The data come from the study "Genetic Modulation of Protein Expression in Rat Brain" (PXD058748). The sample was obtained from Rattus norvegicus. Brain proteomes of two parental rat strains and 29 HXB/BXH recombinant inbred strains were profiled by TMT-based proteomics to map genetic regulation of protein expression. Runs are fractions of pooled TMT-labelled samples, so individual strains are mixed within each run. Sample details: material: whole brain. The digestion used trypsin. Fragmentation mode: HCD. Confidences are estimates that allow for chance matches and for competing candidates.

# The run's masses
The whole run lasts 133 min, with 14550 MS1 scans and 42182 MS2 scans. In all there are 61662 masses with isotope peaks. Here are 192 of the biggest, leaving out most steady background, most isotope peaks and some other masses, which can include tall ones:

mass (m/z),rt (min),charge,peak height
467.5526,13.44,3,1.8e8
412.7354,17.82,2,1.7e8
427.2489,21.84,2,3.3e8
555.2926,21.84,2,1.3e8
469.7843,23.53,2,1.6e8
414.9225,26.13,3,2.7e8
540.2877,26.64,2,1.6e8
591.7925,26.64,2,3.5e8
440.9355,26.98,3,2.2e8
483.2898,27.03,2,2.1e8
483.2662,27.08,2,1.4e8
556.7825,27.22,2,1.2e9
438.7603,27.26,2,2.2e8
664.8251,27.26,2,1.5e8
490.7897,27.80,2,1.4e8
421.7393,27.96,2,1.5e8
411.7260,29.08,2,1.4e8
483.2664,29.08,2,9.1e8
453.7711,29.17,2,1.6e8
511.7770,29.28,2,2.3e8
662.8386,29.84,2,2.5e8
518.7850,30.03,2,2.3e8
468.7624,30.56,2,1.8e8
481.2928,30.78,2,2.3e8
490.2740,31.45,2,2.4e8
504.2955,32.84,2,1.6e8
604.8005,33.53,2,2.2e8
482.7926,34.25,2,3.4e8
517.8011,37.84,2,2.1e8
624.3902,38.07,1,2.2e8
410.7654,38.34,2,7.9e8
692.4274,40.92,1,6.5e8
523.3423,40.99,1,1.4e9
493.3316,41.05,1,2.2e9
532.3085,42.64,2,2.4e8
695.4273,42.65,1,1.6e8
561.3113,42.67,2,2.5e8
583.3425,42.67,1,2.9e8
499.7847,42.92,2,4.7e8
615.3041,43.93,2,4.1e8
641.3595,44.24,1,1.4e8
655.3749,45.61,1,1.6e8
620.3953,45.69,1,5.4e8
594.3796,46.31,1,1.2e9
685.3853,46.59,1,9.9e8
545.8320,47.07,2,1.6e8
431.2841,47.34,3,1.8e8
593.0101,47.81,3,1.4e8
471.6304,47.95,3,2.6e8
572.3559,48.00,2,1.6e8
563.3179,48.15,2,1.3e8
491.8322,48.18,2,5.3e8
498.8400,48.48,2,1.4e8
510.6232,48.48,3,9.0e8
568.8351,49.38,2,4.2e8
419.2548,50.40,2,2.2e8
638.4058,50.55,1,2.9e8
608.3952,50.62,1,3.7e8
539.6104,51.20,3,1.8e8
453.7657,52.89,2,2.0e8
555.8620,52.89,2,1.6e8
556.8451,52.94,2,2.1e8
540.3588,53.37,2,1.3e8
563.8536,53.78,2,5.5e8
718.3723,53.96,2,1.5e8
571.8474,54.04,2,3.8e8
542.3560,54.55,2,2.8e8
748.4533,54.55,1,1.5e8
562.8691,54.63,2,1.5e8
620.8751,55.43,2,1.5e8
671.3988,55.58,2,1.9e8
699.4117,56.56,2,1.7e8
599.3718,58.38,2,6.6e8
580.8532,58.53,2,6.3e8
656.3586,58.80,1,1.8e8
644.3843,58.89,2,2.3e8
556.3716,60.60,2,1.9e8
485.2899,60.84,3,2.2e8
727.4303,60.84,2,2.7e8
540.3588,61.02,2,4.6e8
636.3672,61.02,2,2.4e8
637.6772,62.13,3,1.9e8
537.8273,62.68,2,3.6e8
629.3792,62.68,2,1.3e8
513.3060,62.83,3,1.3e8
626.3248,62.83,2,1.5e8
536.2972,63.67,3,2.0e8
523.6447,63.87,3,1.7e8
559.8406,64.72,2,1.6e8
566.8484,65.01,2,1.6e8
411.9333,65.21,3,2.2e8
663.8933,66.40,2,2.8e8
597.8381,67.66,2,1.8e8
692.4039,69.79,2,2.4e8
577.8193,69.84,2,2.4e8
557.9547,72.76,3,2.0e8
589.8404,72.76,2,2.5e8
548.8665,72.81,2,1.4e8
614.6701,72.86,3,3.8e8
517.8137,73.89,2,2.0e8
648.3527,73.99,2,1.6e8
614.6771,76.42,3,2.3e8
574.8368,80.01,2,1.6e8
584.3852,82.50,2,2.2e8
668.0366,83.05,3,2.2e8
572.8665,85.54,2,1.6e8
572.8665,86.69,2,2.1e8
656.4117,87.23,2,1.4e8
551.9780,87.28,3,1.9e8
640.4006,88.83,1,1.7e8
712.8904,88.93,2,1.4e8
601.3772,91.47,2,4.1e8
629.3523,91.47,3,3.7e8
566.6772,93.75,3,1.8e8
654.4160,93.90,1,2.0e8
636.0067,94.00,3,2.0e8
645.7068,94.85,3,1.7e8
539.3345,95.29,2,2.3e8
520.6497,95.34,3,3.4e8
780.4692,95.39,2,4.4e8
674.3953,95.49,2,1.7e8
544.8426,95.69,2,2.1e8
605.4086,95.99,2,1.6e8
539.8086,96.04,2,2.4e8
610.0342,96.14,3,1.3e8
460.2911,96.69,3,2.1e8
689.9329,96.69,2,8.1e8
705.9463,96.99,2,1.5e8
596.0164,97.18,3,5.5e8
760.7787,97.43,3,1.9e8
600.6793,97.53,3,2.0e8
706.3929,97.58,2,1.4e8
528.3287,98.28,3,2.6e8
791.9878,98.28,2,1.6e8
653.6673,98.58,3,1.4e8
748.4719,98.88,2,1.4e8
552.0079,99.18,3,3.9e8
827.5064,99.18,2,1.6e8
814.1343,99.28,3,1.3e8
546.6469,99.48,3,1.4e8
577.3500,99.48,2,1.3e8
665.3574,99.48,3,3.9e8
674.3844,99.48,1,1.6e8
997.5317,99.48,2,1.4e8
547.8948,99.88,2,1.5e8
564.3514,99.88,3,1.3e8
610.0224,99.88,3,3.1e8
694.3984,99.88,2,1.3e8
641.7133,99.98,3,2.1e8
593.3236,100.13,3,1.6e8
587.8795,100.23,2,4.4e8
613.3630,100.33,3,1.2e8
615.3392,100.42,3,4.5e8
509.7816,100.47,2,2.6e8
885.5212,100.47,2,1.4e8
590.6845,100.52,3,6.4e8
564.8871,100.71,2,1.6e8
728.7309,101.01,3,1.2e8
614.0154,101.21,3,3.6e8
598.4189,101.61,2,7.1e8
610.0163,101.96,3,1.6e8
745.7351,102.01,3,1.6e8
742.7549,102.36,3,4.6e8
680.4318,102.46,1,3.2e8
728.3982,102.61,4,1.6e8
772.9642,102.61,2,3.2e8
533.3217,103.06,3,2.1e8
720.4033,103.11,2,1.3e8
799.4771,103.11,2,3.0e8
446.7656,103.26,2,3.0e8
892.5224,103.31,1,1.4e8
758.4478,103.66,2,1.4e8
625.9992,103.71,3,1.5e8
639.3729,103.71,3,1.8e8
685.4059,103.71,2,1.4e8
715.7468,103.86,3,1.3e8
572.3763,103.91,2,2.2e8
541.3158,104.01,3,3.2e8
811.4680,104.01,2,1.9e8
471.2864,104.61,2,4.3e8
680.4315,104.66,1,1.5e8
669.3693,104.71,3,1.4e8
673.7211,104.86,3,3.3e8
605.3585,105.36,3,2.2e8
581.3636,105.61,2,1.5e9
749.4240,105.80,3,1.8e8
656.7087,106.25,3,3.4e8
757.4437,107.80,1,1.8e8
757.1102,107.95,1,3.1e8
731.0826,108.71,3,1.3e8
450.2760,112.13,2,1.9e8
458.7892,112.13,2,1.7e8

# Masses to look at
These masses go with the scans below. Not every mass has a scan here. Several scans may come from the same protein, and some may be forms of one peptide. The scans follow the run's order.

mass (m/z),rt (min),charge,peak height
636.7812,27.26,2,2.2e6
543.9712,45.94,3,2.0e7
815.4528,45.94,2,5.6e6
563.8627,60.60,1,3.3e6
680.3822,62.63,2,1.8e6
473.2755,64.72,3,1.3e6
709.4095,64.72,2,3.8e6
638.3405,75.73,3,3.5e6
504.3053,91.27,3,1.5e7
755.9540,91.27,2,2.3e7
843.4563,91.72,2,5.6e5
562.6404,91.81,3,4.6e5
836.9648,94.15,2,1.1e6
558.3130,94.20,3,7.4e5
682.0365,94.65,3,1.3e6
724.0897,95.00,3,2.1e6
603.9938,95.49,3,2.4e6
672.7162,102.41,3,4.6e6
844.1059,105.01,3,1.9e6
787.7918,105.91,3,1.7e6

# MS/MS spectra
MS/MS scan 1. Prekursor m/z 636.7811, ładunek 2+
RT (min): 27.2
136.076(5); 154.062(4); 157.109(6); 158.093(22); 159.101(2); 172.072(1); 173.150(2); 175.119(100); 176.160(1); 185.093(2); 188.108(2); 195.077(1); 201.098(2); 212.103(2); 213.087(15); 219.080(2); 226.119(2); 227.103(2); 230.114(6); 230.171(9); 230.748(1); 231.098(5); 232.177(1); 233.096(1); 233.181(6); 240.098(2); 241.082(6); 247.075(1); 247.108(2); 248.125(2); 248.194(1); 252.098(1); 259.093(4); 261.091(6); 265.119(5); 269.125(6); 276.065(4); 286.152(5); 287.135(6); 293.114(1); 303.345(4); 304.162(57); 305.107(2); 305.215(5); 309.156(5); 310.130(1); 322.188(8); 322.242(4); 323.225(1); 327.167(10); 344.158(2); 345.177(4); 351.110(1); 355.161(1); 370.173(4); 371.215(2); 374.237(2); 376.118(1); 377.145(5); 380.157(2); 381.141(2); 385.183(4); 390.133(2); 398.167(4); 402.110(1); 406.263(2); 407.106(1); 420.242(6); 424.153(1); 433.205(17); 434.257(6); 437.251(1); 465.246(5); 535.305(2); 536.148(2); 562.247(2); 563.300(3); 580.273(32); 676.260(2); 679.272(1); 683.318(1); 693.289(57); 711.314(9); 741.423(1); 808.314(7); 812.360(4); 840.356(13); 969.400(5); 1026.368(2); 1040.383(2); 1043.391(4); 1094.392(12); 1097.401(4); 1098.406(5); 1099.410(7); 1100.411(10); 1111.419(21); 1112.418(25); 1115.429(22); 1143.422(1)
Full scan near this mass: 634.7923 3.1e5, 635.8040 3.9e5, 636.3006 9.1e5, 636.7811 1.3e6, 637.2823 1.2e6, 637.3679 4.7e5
What it could be: {"(tmtpro)-C(cam)DMEEER": 0.99}
Assigned peaks:
  175.119 y1
  304.162 y2
  693.289 y5
  580.273 b2
  158.093 y1-NH3
  433.205 y3
  840.356 b4
  711.314 b3
  808.314 y6
  241.082 internal-EE-H2O
  287.135 y2-NH3
  261.091 internal-ME
  157.109 y1-H2O
  305.215 tag ion
  969.400 b5
  465.246 b1
  231.098 internal-EE-CO
  286.152 y2-H2O
  259.093 internal-EE
  812.360 a4
  676.260 y5-NH3
  219.080 internal-DM-CO
  562.247 y4
  390.133 internal-MEE
  247.075 internal-DM
  376.118 internal-DME
  233.096 internal-ME-CO
  437.251 a1
  683.318 a3

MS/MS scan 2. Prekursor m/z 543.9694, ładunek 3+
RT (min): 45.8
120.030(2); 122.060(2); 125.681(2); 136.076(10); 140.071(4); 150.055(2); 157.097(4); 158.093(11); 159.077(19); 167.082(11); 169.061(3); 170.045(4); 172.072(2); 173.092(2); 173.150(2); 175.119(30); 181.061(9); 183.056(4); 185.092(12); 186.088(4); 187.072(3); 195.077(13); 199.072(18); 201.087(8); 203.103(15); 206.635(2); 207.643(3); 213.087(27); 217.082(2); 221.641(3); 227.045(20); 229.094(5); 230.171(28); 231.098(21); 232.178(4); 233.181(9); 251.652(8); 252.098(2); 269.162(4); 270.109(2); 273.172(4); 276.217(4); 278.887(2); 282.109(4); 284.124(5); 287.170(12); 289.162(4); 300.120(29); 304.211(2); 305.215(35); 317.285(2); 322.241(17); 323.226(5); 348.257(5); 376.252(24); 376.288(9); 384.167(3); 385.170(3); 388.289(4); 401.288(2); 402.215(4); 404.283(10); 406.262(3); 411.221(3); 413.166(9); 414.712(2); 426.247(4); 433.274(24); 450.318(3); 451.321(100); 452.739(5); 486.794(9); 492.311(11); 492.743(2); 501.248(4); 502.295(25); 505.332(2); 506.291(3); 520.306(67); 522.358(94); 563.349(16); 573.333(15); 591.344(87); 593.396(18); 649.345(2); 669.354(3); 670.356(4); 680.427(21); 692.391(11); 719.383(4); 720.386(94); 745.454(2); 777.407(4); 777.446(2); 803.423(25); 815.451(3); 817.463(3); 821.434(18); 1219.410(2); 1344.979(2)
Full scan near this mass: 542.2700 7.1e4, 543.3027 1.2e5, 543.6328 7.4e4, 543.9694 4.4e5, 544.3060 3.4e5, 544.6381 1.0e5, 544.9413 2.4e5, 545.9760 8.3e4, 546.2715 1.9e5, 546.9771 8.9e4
What it could be: {"(tmtpro)-AGSAETESAAK(tmtpro)": 0.99}
Assigned peaks:
  451.321 y1
  720.386 b5
  522.358 y2
  591.344 b4
  520.306 b3
  305.215 tag ion
  213.087 internal-ET-H2O
  502.295 b3-H2O
  803.423 b6-H2O
  433.274 b2
  376.252 b1
  231.098 internal-ET
  680.427 y4
  159.077 internal-SA
  593.396 y3
  199.072 internal-ES-H2O
  821.434 b6
  563.349 a4
  573.333 b4-H2O
  203.103 internal-ET-CO
  492.311 a3
  692.391 a5
  201.087 internal-AE
  348.257 a1
  815.451 parent++
  173.092 internal-AE-CO
  505.332 y2-NH3
  217.082 internal-ES

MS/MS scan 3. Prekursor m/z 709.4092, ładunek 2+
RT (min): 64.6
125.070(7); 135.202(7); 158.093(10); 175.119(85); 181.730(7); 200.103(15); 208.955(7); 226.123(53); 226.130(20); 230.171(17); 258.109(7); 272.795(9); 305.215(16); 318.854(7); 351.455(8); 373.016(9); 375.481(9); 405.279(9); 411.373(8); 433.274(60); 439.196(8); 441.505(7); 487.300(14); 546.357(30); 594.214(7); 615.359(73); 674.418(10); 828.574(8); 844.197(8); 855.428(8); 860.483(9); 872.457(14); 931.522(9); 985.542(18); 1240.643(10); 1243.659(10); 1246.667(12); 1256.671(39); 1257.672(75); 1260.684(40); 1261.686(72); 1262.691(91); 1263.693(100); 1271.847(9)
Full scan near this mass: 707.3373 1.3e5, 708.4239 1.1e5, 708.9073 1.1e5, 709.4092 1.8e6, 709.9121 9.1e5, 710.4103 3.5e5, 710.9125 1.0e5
What it could be: {"(tmtpro)-QLQEGAAQLR": 0.99}
Assigned peaks:
  175.119 y1
  615.359 y6
  433.274 b1
  546.357 b2
  985.542 y9
  305.215 tag ion
  200.103 internal-GAA
  872.457 y8
  487.300 y4
  158.093 y1-NH3
  674.418 b3
  860.483 b5
  405.279 a1
  931.522 b6
  855.428 y8-NH3
  258.109 internal-EGA

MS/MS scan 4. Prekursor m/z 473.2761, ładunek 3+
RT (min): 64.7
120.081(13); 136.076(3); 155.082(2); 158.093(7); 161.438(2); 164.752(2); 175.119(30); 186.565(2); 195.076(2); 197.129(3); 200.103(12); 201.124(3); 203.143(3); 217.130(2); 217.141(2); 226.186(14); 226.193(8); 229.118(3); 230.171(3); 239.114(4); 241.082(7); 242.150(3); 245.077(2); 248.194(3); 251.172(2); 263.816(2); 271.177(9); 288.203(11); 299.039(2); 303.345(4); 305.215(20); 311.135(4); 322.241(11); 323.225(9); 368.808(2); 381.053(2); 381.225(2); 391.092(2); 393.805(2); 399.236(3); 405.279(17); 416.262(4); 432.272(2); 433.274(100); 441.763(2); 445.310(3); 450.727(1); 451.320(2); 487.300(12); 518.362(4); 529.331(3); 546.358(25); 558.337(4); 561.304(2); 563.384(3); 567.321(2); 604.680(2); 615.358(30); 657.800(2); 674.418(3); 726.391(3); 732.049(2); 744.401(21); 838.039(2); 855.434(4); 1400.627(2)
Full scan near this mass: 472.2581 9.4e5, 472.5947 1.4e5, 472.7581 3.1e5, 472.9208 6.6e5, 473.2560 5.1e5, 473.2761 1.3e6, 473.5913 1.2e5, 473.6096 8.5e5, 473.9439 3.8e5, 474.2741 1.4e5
The same neutral mass as scan 3, in a different charge state and at about the same time. Shared peaks include scan 3's b1, b2, b3, y1, y4 and y6.
What it could be: {"(tmtpro)-QLQEGAAQLR": 0.99}
Assigned peaks:
  433.274 b1
  615.358 y6
  175.119 y1
  546.358 b2
  744.401 y7
  305.215 tag ion
  405.279 a1
  200.103 internal-AQ
  487.300 y4
  288.203 y2
  271.177 y2-NH3
  158.093 y1-NH3
  855.434 y8-NH3
  518.362 a2
  558.337 y5
  416.262 y3
  674.418 b3
  242.150 internal-LQ
  726.391 y7-H2O
  399.236 y3-NH3
  529.331 b2-NH3

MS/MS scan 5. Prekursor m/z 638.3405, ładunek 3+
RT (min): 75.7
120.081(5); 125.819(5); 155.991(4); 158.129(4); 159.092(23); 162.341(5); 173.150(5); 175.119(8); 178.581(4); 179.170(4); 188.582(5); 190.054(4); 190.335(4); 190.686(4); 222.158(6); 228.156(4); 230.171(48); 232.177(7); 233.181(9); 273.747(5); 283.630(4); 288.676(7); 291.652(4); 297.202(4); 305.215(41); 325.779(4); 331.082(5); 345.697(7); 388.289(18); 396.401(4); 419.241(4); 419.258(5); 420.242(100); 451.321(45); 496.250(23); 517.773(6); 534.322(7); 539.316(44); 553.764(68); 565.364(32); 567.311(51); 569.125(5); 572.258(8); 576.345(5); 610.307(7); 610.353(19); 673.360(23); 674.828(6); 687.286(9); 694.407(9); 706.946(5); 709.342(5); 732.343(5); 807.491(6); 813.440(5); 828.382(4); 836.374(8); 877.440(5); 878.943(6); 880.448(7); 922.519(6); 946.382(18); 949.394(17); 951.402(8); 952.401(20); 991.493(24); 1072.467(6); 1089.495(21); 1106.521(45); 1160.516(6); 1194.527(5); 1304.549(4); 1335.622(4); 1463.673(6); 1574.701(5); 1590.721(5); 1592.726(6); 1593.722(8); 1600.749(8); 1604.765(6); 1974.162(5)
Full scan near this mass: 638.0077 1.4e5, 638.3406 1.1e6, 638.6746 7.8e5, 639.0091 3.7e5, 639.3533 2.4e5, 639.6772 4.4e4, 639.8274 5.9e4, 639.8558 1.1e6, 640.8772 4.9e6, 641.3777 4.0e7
What it could be: {"(tmtpro)-DRNWDDIENK(tmtpro)": 0.99}
Assigned peaks:
  420.242 b1
  553.764 b6++
  1106.521 b6
  451.321 y1
  305.215 tag ion
  565.364 y2
  991.493 b5
  496.250 b5++
  673.360 b3-NH3
  159.092 imm(W)
  1089.495 b6-NH3
  694.407 y3
  572.258 internal-RNWD
  288.676 b2++
  345.697 b3++
  610.307 b7++
  922.519 y5
  807.491 y4
  674.828 b8++
  576.345 b2

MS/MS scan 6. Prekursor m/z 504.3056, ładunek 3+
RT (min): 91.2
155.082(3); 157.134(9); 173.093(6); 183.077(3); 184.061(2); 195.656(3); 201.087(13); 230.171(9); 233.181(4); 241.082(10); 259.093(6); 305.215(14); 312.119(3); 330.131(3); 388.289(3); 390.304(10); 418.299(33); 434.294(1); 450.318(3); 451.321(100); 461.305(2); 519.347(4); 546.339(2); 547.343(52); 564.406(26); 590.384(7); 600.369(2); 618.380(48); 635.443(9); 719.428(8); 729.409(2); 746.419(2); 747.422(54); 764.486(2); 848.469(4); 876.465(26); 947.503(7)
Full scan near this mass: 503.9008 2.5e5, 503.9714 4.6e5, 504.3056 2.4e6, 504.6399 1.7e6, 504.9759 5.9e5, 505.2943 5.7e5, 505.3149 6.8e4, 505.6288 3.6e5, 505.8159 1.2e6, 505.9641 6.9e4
What it could be: {"(tmtpro)-IEAEEAIK(tmtpro)": 0.99}
Assigned peaks:
  451.321 y1
  747.422 b4
  547.343 b2
  618.380 b3
  418.299 b1
  564.406 y2
  876.465 b5
  305.215 tag ion
  201.087 internal-EA
  390.304 a1
  241.082 internal-EE-H2O
  635.443 y3
  719.428 a4
  947.503 b6
  590.384 a3
  259.093 internal-EE
  173.093 internal-EA-CO
  519.347 a2
  848.469 a5
  312.119 internal-EAE-H2O
  183.077 internal-EA-H2O
  330.131 internal-EAE
  600.369 b3-H2O
  764.486 y4
  729.409 b4-H2O
  434.294 y1-NH3

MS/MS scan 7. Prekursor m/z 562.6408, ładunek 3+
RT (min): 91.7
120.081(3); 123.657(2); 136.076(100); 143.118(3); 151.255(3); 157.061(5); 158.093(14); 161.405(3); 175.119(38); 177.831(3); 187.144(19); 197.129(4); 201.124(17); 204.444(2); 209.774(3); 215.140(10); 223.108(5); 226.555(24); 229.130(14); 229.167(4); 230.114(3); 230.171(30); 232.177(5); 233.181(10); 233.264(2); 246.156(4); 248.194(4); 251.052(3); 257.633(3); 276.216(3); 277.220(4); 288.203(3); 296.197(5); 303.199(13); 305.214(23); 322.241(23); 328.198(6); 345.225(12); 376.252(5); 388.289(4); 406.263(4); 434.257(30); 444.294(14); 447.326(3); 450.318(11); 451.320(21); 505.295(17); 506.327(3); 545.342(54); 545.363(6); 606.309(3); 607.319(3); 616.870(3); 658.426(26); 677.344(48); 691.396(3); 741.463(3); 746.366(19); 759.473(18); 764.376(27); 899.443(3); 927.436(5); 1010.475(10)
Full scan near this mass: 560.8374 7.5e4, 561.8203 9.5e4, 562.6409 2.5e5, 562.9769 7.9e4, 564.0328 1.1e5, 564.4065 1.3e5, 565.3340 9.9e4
What it could be: {"(tmtpro)-EAGDSYTLTVVAR": 0.99}
Assigned peaks:
  136.076 imm(Y)
  545.342 y5
  677.344 b4
  175.119 y1
  434.257 b1
  764.376 b5
  658.426 y6
  305.214 tag ion
  746.366 b5-H2O
  187.144 internal-TL-CO
  759.473 y7
  505.295 b2
  201.124 internal-TV
  444.294 y4
  158.093 y1-NH3
  229.130 y2-NH3
  345.225 y3
  1010.475 b7-H2O
  215.140 internal-TL
  328.198 y3-NH3
  927.436 b6
  246.156 y2
  406.263 a1
  197.129 internal-TL-H2O
  899.443 a6
  741.463 y7-H2O

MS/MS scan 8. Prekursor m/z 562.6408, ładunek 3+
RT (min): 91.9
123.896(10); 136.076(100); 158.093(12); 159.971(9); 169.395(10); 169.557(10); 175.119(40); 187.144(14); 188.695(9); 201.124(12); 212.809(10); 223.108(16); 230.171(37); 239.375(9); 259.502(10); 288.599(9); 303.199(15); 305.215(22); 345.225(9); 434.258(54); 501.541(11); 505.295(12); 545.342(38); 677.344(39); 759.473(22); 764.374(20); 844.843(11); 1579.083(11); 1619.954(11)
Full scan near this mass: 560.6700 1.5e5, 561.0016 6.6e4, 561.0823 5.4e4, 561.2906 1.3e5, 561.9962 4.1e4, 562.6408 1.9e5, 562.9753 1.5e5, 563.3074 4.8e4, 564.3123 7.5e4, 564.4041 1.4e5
The same precursor as scan 7 and at about the same time. Recurring here: that scan's b1, b2, b4, b5, y1, y3, y5 and y7.
What it could be: {"(tmtpro)-EAGDSYTLTVVAR": 0.99}
Assigned peaks:
  136.076 imm(Y)
  434.258 b1
  175.119 y1
  677.344 b4
  545.342 y5
  305.215 tag ion
  759.473 y7
  764.374 b5
  158.093 y1-NH3
  505.295 b2
  201.124 internal-TV
  345.225 y3

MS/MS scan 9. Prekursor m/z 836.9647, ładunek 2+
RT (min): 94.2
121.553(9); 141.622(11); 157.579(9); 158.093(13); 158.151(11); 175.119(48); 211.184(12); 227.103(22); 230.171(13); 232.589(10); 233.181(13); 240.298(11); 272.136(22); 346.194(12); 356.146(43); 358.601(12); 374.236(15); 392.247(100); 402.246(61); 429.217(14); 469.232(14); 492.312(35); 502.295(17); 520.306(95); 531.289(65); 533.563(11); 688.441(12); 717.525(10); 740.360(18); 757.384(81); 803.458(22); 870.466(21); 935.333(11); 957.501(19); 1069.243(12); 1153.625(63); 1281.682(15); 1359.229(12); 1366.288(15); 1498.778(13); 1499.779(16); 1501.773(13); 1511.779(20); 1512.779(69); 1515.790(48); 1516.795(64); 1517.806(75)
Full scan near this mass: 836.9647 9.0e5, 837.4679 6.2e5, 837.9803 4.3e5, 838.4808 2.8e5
What it could be: {"(tmtpro)-SQPVSLPEELNR": 0.99}
Assigned peaks:
  392.247 b1
  520.306 b2
  757.384 y6
  531.289 y4
  1153.625 y10
  402.246 y3
  175.119 y1
  356.146 internal-PEE
  492.312 a2
  803.458 b5
  272.136 y2-NH3
  227.103 internal-PE
  870.466 y7
  957.501 y8
  740.360 y6-NH3
  502.295 b2-H2O
  1281.682 y11
  469.232 internal-LPEE
  158.093 y1-NH3

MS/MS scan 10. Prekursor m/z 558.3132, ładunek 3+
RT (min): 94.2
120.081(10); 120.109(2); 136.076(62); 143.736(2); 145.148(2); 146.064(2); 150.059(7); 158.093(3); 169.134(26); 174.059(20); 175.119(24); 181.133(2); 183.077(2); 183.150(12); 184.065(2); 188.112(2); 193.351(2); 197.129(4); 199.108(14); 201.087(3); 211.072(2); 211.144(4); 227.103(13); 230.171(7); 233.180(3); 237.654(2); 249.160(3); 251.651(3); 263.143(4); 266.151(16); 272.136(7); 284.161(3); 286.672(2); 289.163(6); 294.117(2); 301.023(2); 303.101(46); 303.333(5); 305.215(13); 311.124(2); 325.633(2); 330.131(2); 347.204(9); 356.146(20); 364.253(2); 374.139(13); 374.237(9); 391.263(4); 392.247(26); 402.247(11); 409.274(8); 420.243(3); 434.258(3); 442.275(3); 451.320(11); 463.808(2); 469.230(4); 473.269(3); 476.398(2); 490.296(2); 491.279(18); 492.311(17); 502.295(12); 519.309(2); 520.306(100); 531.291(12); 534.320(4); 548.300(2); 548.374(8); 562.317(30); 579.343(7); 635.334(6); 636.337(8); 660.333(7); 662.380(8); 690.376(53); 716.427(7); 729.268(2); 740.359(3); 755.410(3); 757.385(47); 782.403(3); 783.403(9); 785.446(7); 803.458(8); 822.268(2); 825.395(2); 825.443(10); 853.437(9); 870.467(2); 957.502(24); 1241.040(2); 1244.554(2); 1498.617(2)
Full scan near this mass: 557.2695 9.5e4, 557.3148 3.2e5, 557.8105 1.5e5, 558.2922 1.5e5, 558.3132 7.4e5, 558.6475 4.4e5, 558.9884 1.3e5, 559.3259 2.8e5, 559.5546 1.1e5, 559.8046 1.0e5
Same neutral mass as scan 9, at another charge and at about the same time. Shared peaks include that scan's b2, b5, y1, y3, y4, y6, y7 and y8.
What it could be: {"(tmtpro)-SQPVSLPEELNR": 0.99}
Assigned peaks:
  520.306 b2
  757.385 y6
  392.247 b1
  957.502 y8
  175.119 y1
  356.146 internal-PEE
  492.311 a2
  266.151 y4++
  305.215 tag ion
  531.291 y4
  502.295 b2-H2O
  402.247 y3
  853.437 y7-NH3
  803.458 b5
  660.333 y5
  716.427 b4
  272.136 y2-NH3
  785.446 b5-H2O
  289.163 y2
  469.230 internal-LPEE
  158.093 y1-NH3
  284.161 internal-PVS
  740.359 y6-NH3
  870.467 y7
  364.253 a1

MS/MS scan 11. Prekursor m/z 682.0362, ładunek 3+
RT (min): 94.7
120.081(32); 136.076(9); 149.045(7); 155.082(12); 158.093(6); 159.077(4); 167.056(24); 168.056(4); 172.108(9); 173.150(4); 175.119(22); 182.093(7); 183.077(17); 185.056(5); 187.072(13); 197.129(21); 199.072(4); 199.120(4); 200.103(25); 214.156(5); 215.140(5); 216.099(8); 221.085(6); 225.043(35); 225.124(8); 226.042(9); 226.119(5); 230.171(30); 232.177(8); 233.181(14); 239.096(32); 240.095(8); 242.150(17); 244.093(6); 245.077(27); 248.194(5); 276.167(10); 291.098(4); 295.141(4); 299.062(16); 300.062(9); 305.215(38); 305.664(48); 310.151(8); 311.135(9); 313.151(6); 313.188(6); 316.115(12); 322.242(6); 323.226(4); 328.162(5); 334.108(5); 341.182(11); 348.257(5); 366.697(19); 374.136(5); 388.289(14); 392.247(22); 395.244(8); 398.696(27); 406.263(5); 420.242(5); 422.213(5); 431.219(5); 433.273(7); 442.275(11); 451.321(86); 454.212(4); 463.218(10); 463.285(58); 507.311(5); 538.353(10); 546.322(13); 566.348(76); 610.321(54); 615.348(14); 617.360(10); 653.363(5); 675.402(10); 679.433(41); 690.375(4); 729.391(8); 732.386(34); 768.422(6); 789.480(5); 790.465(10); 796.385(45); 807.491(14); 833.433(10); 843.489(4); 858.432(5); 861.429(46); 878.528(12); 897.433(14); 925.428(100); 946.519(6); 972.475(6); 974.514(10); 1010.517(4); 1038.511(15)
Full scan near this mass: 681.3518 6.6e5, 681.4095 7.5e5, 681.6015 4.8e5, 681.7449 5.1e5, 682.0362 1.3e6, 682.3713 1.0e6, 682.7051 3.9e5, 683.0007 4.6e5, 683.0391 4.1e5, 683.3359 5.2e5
What it could be: {"(tmtpro)-SAM(ox)ADEIQAQLDK(tmtpro)": 0.99}
Assigned peaks:
  925.428 b6
  451.321 y1
  566.348 y2
  463.285 b2
  610.321 b3
  861.429 b6-CH4SO
  796.385 b5
  679.433 y3
  305.215 tag ion
  732.386 b5-CH4SO
  392.247 b1
  1038.511 b7
  807.491 y4
  897.433 a6
  546.322 b3-CH4SO
  316.115 internal-ADE
  878.528 y5
  790.465 y4-NH3
  974.514 b7-CH4SO
  617.360 b4-CH4SO
  395.244 y4-H2O++
  313.188 internal-IQA
  328.162 internal-QAQ
  789.480 y4-H2O
  334.108 internal-M(ox)AD
  1010.517 a7

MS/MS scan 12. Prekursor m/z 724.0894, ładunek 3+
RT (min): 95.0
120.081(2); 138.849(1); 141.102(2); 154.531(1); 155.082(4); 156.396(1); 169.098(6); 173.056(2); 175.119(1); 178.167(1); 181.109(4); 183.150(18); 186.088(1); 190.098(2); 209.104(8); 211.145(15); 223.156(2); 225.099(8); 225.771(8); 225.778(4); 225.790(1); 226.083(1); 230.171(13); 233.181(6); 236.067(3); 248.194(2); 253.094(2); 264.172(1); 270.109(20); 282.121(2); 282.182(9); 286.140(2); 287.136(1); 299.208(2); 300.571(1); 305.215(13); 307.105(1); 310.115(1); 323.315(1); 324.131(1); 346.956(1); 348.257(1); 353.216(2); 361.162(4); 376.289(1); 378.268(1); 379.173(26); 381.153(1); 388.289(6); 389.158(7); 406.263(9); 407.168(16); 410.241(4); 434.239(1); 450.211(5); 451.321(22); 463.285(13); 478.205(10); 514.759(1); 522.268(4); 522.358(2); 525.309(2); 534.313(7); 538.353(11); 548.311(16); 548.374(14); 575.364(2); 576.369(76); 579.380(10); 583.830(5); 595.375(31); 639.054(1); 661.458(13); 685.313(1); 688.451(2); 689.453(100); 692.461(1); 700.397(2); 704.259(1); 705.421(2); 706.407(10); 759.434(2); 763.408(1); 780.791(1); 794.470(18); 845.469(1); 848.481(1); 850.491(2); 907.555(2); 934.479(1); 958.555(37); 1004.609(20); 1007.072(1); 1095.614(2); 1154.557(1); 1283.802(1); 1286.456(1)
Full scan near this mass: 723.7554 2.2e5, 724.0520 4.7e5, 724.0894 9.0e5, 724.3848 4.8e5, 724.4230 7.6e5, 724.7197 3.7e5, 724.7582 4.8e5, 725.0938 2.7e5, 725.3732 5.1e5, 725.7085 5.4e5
What it could be: {"(tmtpro)-TGLIPGDHAPLAQGSK(tmtpro)": 0.99}
Assigned peaks:
  689.453 b4
  576.369 b3
  958.555 b7
  595.375 y3
  451.321 y1
  270.109 internal-PGD
  1004.609 y7
  183.150 internal-IP-CO
  794.470 y5
  407.168 internal-PGDH
  548.311 b8++
  211.145 internal-IP
  548.374 a3
  305.215 tag ion
  661.458 a4
  463.285 b2
  538.353 y2
  478.205 internal-PGDHA
  706.407 y4-NH3
  406.263 b1
  282.182 internal-APL
  225.099 internal-DH-CO
  209.104 internal-HA
  169.098 internal-AP
  583.830 b9++
  155.082 internal-PG
  410.241 internal-PLAQ
  181.109 internal-HA-CO
  907.555 y6
  173.056 internal-GD
  253.094 internal-DH
  353.216 y4-H2O++
  1095.614 b8
  705.421 y4-H2O
  141.102 internal-AP-CO
  378.268 a1
  381.153 internal-GDHA
  310.115 internal-GDH
  324.131 internal-DHA
  186.088 internal-QG

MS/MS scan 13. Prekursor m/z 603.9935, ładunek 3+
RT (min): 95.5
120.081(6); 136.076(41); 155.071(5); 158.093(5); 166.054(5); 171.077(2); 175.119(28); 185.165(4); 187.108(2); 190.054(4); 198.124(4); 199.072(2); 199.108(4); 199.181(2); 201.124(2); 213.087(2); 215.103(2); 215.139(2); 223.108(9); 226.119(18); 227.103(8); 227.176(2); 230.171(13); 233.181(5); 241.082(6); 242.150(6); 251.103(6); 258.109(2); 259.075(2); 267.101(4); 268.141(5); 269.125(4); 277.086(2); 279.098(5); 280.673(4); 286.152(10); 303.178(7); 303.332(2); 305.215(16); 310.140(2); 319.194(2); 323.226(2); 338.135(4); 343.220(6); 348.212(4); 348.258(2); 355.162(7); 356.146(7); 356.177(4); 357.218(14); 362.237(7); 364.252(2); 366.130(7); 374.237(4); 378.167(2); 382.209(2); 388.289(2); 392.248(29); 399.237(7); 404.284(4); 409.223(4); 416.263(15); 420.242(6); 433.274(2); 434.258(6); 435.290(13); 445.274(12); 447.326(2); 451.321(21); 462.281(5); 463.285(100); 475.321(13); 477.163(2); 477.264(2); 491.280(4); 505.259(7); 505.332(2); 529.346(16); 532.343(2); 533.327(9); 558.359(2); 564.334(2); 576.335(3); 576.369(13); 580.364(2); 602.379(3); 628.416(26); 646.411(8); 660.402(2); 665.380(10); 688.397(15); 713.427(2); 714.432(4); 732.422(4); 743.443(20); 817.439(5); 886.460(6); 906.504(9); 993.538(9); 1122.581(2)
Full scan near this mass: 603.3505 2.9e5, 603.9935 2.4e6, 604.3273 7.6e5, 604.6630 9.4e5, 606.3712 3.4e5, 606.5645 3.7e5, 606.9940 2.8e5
What it could be: {"(tmtpro)-SAPQESYDVILQR": 0.99}
Assigned peaks:
  463.285 b2
  136.076 imm(Y)
  392.248 b1
  175.119 y1
  628.416 y5
  743.443 y6
  226.119 internal-PQ
  529.346 y4
  305.215 tag ion
  416.263 y3
  688.397 b4
  435.290 a2
  445.274 b2-H2O
  286.152 y2-NH3
  223.108 internal-SY-CO
  993.538 y8
  906.504 y7
  303.178 y2
  355.162 internal-PQE
  399.237 y3-NH3
  366.130 internal-SYD
  886.460 b6-H2O
  251.103 internal-SY
  242.150 internal-LQ
  158.093 y1-NH3
  279.098 internal-YD
  817.439 b5
  198.124 internal-PQ-CO
  378.167 internal-YDV
  1122.581 y9
  660.402 a4
  258.109 internal-QE
  215.103 internal-DV
  364.252 a1
  187.108 internal-DV-CO
  199.181 internal-IL-CO
  227.176 internal-IL
  532.343 a3

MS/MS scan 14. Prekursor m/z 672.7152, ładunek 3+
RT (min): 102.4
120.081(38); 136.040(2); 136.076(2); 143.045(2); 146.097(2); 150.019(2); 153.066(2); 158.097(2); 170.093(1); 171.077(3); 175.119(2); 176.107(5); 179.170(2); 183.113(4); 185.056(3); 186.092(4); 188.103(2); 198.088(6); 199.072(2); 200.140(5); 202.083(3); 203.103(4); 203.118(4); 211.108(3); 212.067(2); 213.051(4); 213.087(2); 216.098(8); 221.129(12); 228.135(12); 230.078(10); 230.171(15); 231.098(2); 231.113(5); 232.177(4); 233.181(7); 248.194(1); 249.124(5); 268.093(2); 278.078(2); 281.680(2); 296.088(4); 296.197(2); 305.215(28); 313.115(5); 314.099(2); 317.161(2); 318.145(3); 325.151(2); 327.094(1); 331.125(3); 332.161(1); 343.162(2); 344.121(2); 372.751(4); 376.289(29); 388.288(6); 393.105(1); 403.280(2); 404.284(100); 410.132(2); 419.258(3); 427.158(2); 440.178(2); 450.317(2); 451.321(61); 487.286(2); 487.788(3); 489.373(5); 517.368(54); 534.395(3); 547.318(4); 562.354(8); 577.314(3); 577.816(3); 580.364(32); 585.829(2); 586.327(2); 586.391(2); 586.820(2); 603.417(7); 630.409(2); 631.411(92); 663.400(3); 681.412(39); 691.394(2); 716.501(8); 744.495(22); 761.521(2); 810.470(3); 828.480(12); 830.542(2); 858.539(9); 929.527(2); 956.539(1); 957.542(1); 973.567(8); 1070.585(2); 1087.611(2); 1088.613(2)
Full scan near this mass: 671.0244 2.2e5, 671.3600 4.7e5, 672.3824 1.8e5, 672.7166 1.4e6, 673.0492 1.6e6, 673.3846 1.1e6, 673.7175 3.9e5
What it could be: {"(tmtpro)-VINLNDNTFTEK(tmtpro)": 0.99}
Assigned peaks:
  404.284 b1
  631.411 b3
  451.321 y1
  517.368 b2
  681.412 y3
  120.081 imm(F)
  580.364 y2
  376.289 a1
  305.215 tag ion
  744.495 b4
  221.129 internal-TF-CO
  828.480 y4
  228.135 internal-IN
  230.078 internal-ND
  858.539 b5
  216.098 internal-NT
  973.567 b6
  562.354 y2-H2O
  716.501 a4
  603.417 a3
  198.088 internal-NT-H2O
  313.115 internal-DNT-H2O
  231.113 internal-TF-H2O
  200.140 internal-IN-CO
  249.124 internal-TF
  489.373 a2
  203.103 internal-TE-CO
  331.125 internal-DNT
  810.470 y4-H2O
  202.083 internal-ND-CO
  663.400 y3-H2O
  343.162 internal-LND
  188.103 internal-NT-CO
  231.098 internal-TE
  213.087 internal-TE-H2O
  1088.613 b7 isotope
  830.542 a5
  1087.611 b7
  281.680 y2-H2O++
  344.121 internal-NDN
  929.527 y5
  1070.585 b7-NH3
  957.542 b6-NH3 isotope
  956.539 b6-NH3

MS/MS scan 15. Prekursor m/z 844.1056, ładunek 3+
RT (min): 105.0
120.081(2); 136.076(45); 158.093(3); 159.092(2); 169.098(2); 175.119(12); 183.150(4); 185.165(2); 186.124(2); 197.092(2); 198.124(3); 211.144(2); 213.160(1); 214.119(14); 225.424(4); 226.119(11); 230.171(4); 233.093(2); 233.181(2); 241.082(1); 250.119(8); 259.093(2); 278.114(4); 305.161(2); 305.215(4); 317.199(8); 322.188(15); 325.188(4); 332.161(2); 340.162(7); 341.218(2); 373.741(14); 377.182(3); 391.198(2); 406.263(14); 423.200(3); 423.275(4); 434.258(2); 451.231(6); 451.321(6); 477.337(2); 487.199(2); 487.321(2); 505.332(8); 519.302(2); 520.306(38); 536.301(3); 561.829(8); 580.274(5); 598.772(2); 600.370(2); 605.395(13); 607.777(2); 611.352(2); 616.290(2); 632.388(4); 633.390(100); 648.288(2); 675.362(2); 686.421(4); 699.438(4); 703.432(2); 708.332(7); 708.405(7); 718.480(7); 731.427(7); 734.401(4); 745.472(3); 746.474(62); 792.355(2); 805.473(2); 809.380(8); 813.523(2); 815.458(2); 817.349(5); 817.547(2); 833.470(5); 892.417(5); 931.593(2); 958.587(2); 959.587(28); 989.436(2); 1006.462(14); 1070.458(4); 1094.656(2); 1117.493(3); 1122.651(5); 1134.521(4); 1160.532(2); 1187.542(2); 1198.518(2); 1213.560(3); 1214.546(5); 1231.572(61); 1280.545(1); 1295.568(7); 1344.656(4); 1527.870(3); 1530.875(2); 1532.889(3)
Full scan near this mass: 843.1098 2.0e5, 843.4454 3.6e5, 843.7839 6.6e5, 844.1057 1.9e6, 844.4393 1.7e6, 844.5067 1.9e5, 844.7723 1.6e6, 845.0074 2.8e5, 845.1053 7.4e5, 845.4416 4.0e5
What it could be: {"(tmtpro)-TNLIVNYLPQNM(ox)TQEEFR": 0.99}
Assigned peaks:
  633.390 b3
  746.474 b4
  1231.572 y10-CH4SO
  136.076 imm(Y)
  520.306 b2
  959.587 b6
  322.188 y2
  214.119 internal-VN
  406.263 b1
  1006.462 y8-CH4SO
  605.395 a3
  175.119 y1
  226.119 y3++
  809.380 y6
  250.119 internal-NY-CO
  708.332 y5
  1295.568 y10
  718.480 a4
  340.162 internal-PQN
  451.231 y3
  1122.651 b7
  580.274 y4
  892.417 y7-CH4SO
  305.215 tag ion
  278.114 internal-NY
  1134.521 y9-CH4SO
  183.150 internal-LP-CO
  1344.656 y11-CH4SO
  1070.458 y8
  377.182 internal-VNY
  158.093 y1-NH3
  1094.656 a7
  648.288 y10++
  120.081 imm(F)
  211.144 internal-LP
  185.165 internal-IV-CO
  616.290 y10-CH4SO++
  931.593 a6
  391.198 internal-NYL
  186.124 internal-VN-CO
  341.218 internal-NLI
  259.093 internal-EE
  792.355 y6-NH3
  305.161 y2-NH3
  1198.518 y9
  487.199 internal-PQNM(ox)
  241.082 internal-EE-H2O
  213.160 internal-IV

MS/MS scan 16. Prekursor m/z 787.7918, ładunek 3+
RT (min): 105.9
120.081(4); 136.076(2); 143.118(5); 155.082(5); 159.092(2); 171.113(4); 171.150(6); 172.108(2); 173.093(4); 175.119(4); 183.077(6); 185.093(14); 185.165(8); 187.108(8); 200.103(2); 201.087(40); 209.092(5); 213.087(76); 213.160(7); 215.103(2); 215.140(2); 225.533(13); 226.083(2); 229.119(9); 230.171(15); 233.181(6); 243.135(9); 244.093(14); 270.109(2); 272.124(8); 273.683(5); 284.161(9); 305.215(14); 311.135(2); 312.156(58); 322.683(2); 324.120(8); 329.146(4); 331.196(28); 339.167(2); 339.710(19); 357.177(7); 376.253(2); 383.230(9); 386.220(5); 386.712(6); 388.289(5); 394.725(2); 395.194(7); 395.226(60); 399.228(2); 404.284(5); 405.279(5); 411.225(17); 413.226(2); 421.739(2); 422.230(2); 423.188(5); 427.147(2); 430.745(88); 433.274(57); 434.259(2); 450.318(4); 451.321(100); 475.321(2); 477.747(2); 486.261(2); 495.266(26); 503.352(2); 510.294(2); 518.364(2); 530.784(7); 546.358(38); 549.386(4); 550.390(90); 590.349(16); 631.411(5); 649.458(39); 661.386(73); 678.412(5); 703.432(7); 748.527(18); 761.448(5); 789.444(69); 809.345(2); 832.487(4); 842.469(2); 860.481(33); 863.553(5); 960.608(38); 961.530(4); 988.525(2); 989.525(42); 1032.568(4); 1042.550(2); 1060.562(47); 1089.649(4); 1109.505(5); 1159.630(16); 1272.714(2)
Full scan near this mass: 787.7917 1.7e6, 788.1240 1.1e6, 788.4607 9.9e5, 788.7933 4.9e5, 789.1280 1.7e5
What it could be: {"(tmtpro)-QLDQAEAVLEPDVVVK(tmtpro)": 0.99}
Assigned peaks:
  451.321 y1
  550.390 y2
  213.087 internal-PD
  661.386 b3
  789.444 b4
  312.156 internal-PDV
  433.274 b1
  1060.562 b7
  989.525 b6
  201.087 internal-AE
  649.458 y3
  546.358 b2
  960.608 y6
  860.481 b5
  748.527 y4
  411.225 internal-PDVV
  1159.630 b8
  305.215 tag ion
  185.093 internal-PD-CO
  244.093 internal-DQ
  243.135 internal-LE
  229.119 internal-LD
  187.108 internal-DV-CO
  272.124 internal-AEA
  185.165 internal-VL-CO
  213.160 internal-VL
  357.177 internal-LDQ
  183.077 internal-AE-H2O
  863.553 y5
  761.448 a4
  678.412 y10-NH3++
  405.279 a1
  143.118 internal-AV-CO
  329.146 internal-QAE
  171.113 internal-AV
  173.093 internal-AE-CO
  1032.568 a7
  832.487 a5
  961.530 a6
  1089.649 y7
  311.135 internal-QAE-H2O
  200.103 internal-QA
  842.469 b5-H2O
  510.294 internal-PDVVV
  215.103 internal-DV
  518.364 a2
  1042.550 b7-H2O
  1272.714 b9
  215.140 internal-LE-CO
  172.108 internal-QA-CO

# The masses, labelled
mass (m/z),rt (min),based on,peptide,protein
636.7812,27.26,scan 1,(tmtpro)-C(cam)DMEEER,Rab3b
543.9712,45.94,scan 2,(tmtpro)-AGSAETESAAK(tmtpro),Gap43
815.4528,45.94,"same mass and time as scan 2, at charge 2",(tmtpro)-AGSAETESAAK(tmtpro),Gap43
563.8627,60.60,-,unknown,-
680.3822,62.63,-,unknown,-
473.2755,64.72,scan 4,(tmtpro)-QLQEGAAQLR,Sptbn4
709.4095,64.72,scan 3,(tmtpro)-QLQEGAAQLR,Sptbn4
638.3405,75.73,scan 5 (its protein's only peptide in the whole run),(tmtpro)-DRNWDDIENK(tmtpro),Cep170 (rests on one peptide)
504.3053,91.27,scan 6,(tmtpro)-IEAEEAIK(tmtpro),Elavl4 (or a close relative)
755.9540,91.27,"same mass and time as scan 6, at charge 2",(tmtpro)-IEAEEAIK(tmtpro),Elavl4 (or a close relative)
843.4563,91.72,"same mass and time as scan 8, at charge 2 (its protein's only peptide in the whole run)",(tmtpro)-EAGDSYTLTVVAR,Pcdh10 (rests on one peptide)
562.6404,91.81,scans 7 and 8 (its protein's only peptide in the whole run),(tmtpro)-EAGDSYTLTVVAR,Pcdh10 (rests on one peptide)
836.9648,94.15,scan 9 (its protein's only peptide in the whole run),(tmtpro)-SQPVSLPEELNR,Rtf1 (rests on one peptide)
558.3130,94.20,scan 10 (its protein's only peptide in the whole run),(tmtpro)-SQPVSLPEELNR,Rtf1 (rests on one peptide)
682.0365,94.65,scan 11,(tmtpro)-SAM(ox)ADEIQAQLDK(tmtpro),Sptbn4
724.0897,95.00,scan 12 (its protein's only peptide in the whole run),(tmtpro)-TGLIPGDHAPLAQGSK(tmtpro),Rundc3a (rests on one peptide)
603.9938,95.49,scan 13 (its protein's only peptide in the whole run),(tmtpro)-SAPQESYDVILQR,Magi3 (rests on one peptide)
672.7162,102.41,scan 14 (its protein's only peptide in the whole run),(tmtpro)-VINLNDNTFTEK(tmtpro),Rangap1 (rests on one peptide)
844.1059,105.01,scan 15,(tmtpro)-TNLIVNYLPQNM(ox)TQEEFR,Elavl4
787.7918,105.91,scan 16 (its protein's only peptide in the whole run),(tmtpro)-QLDQAEAVLEPDVVVK(tmtpro),Selenos (rests on one peptide)

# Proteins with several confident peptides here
- Scans 3, 4 and 11: 2 peptides of Spectrin, beta, non-erythrocytic 4 (Sptbn4, A0A0G2K677). These scans cover residues 1937-1946 and 2057-2069 of its 2609 residues.
- Scans 6 and 15: 2 peptides of ELAV-like protein 4 (Elavl4, O09032). These scans cover residues 51-68 and 189-196 of its 385 residues. 1 of the peptides could also come from a close relative.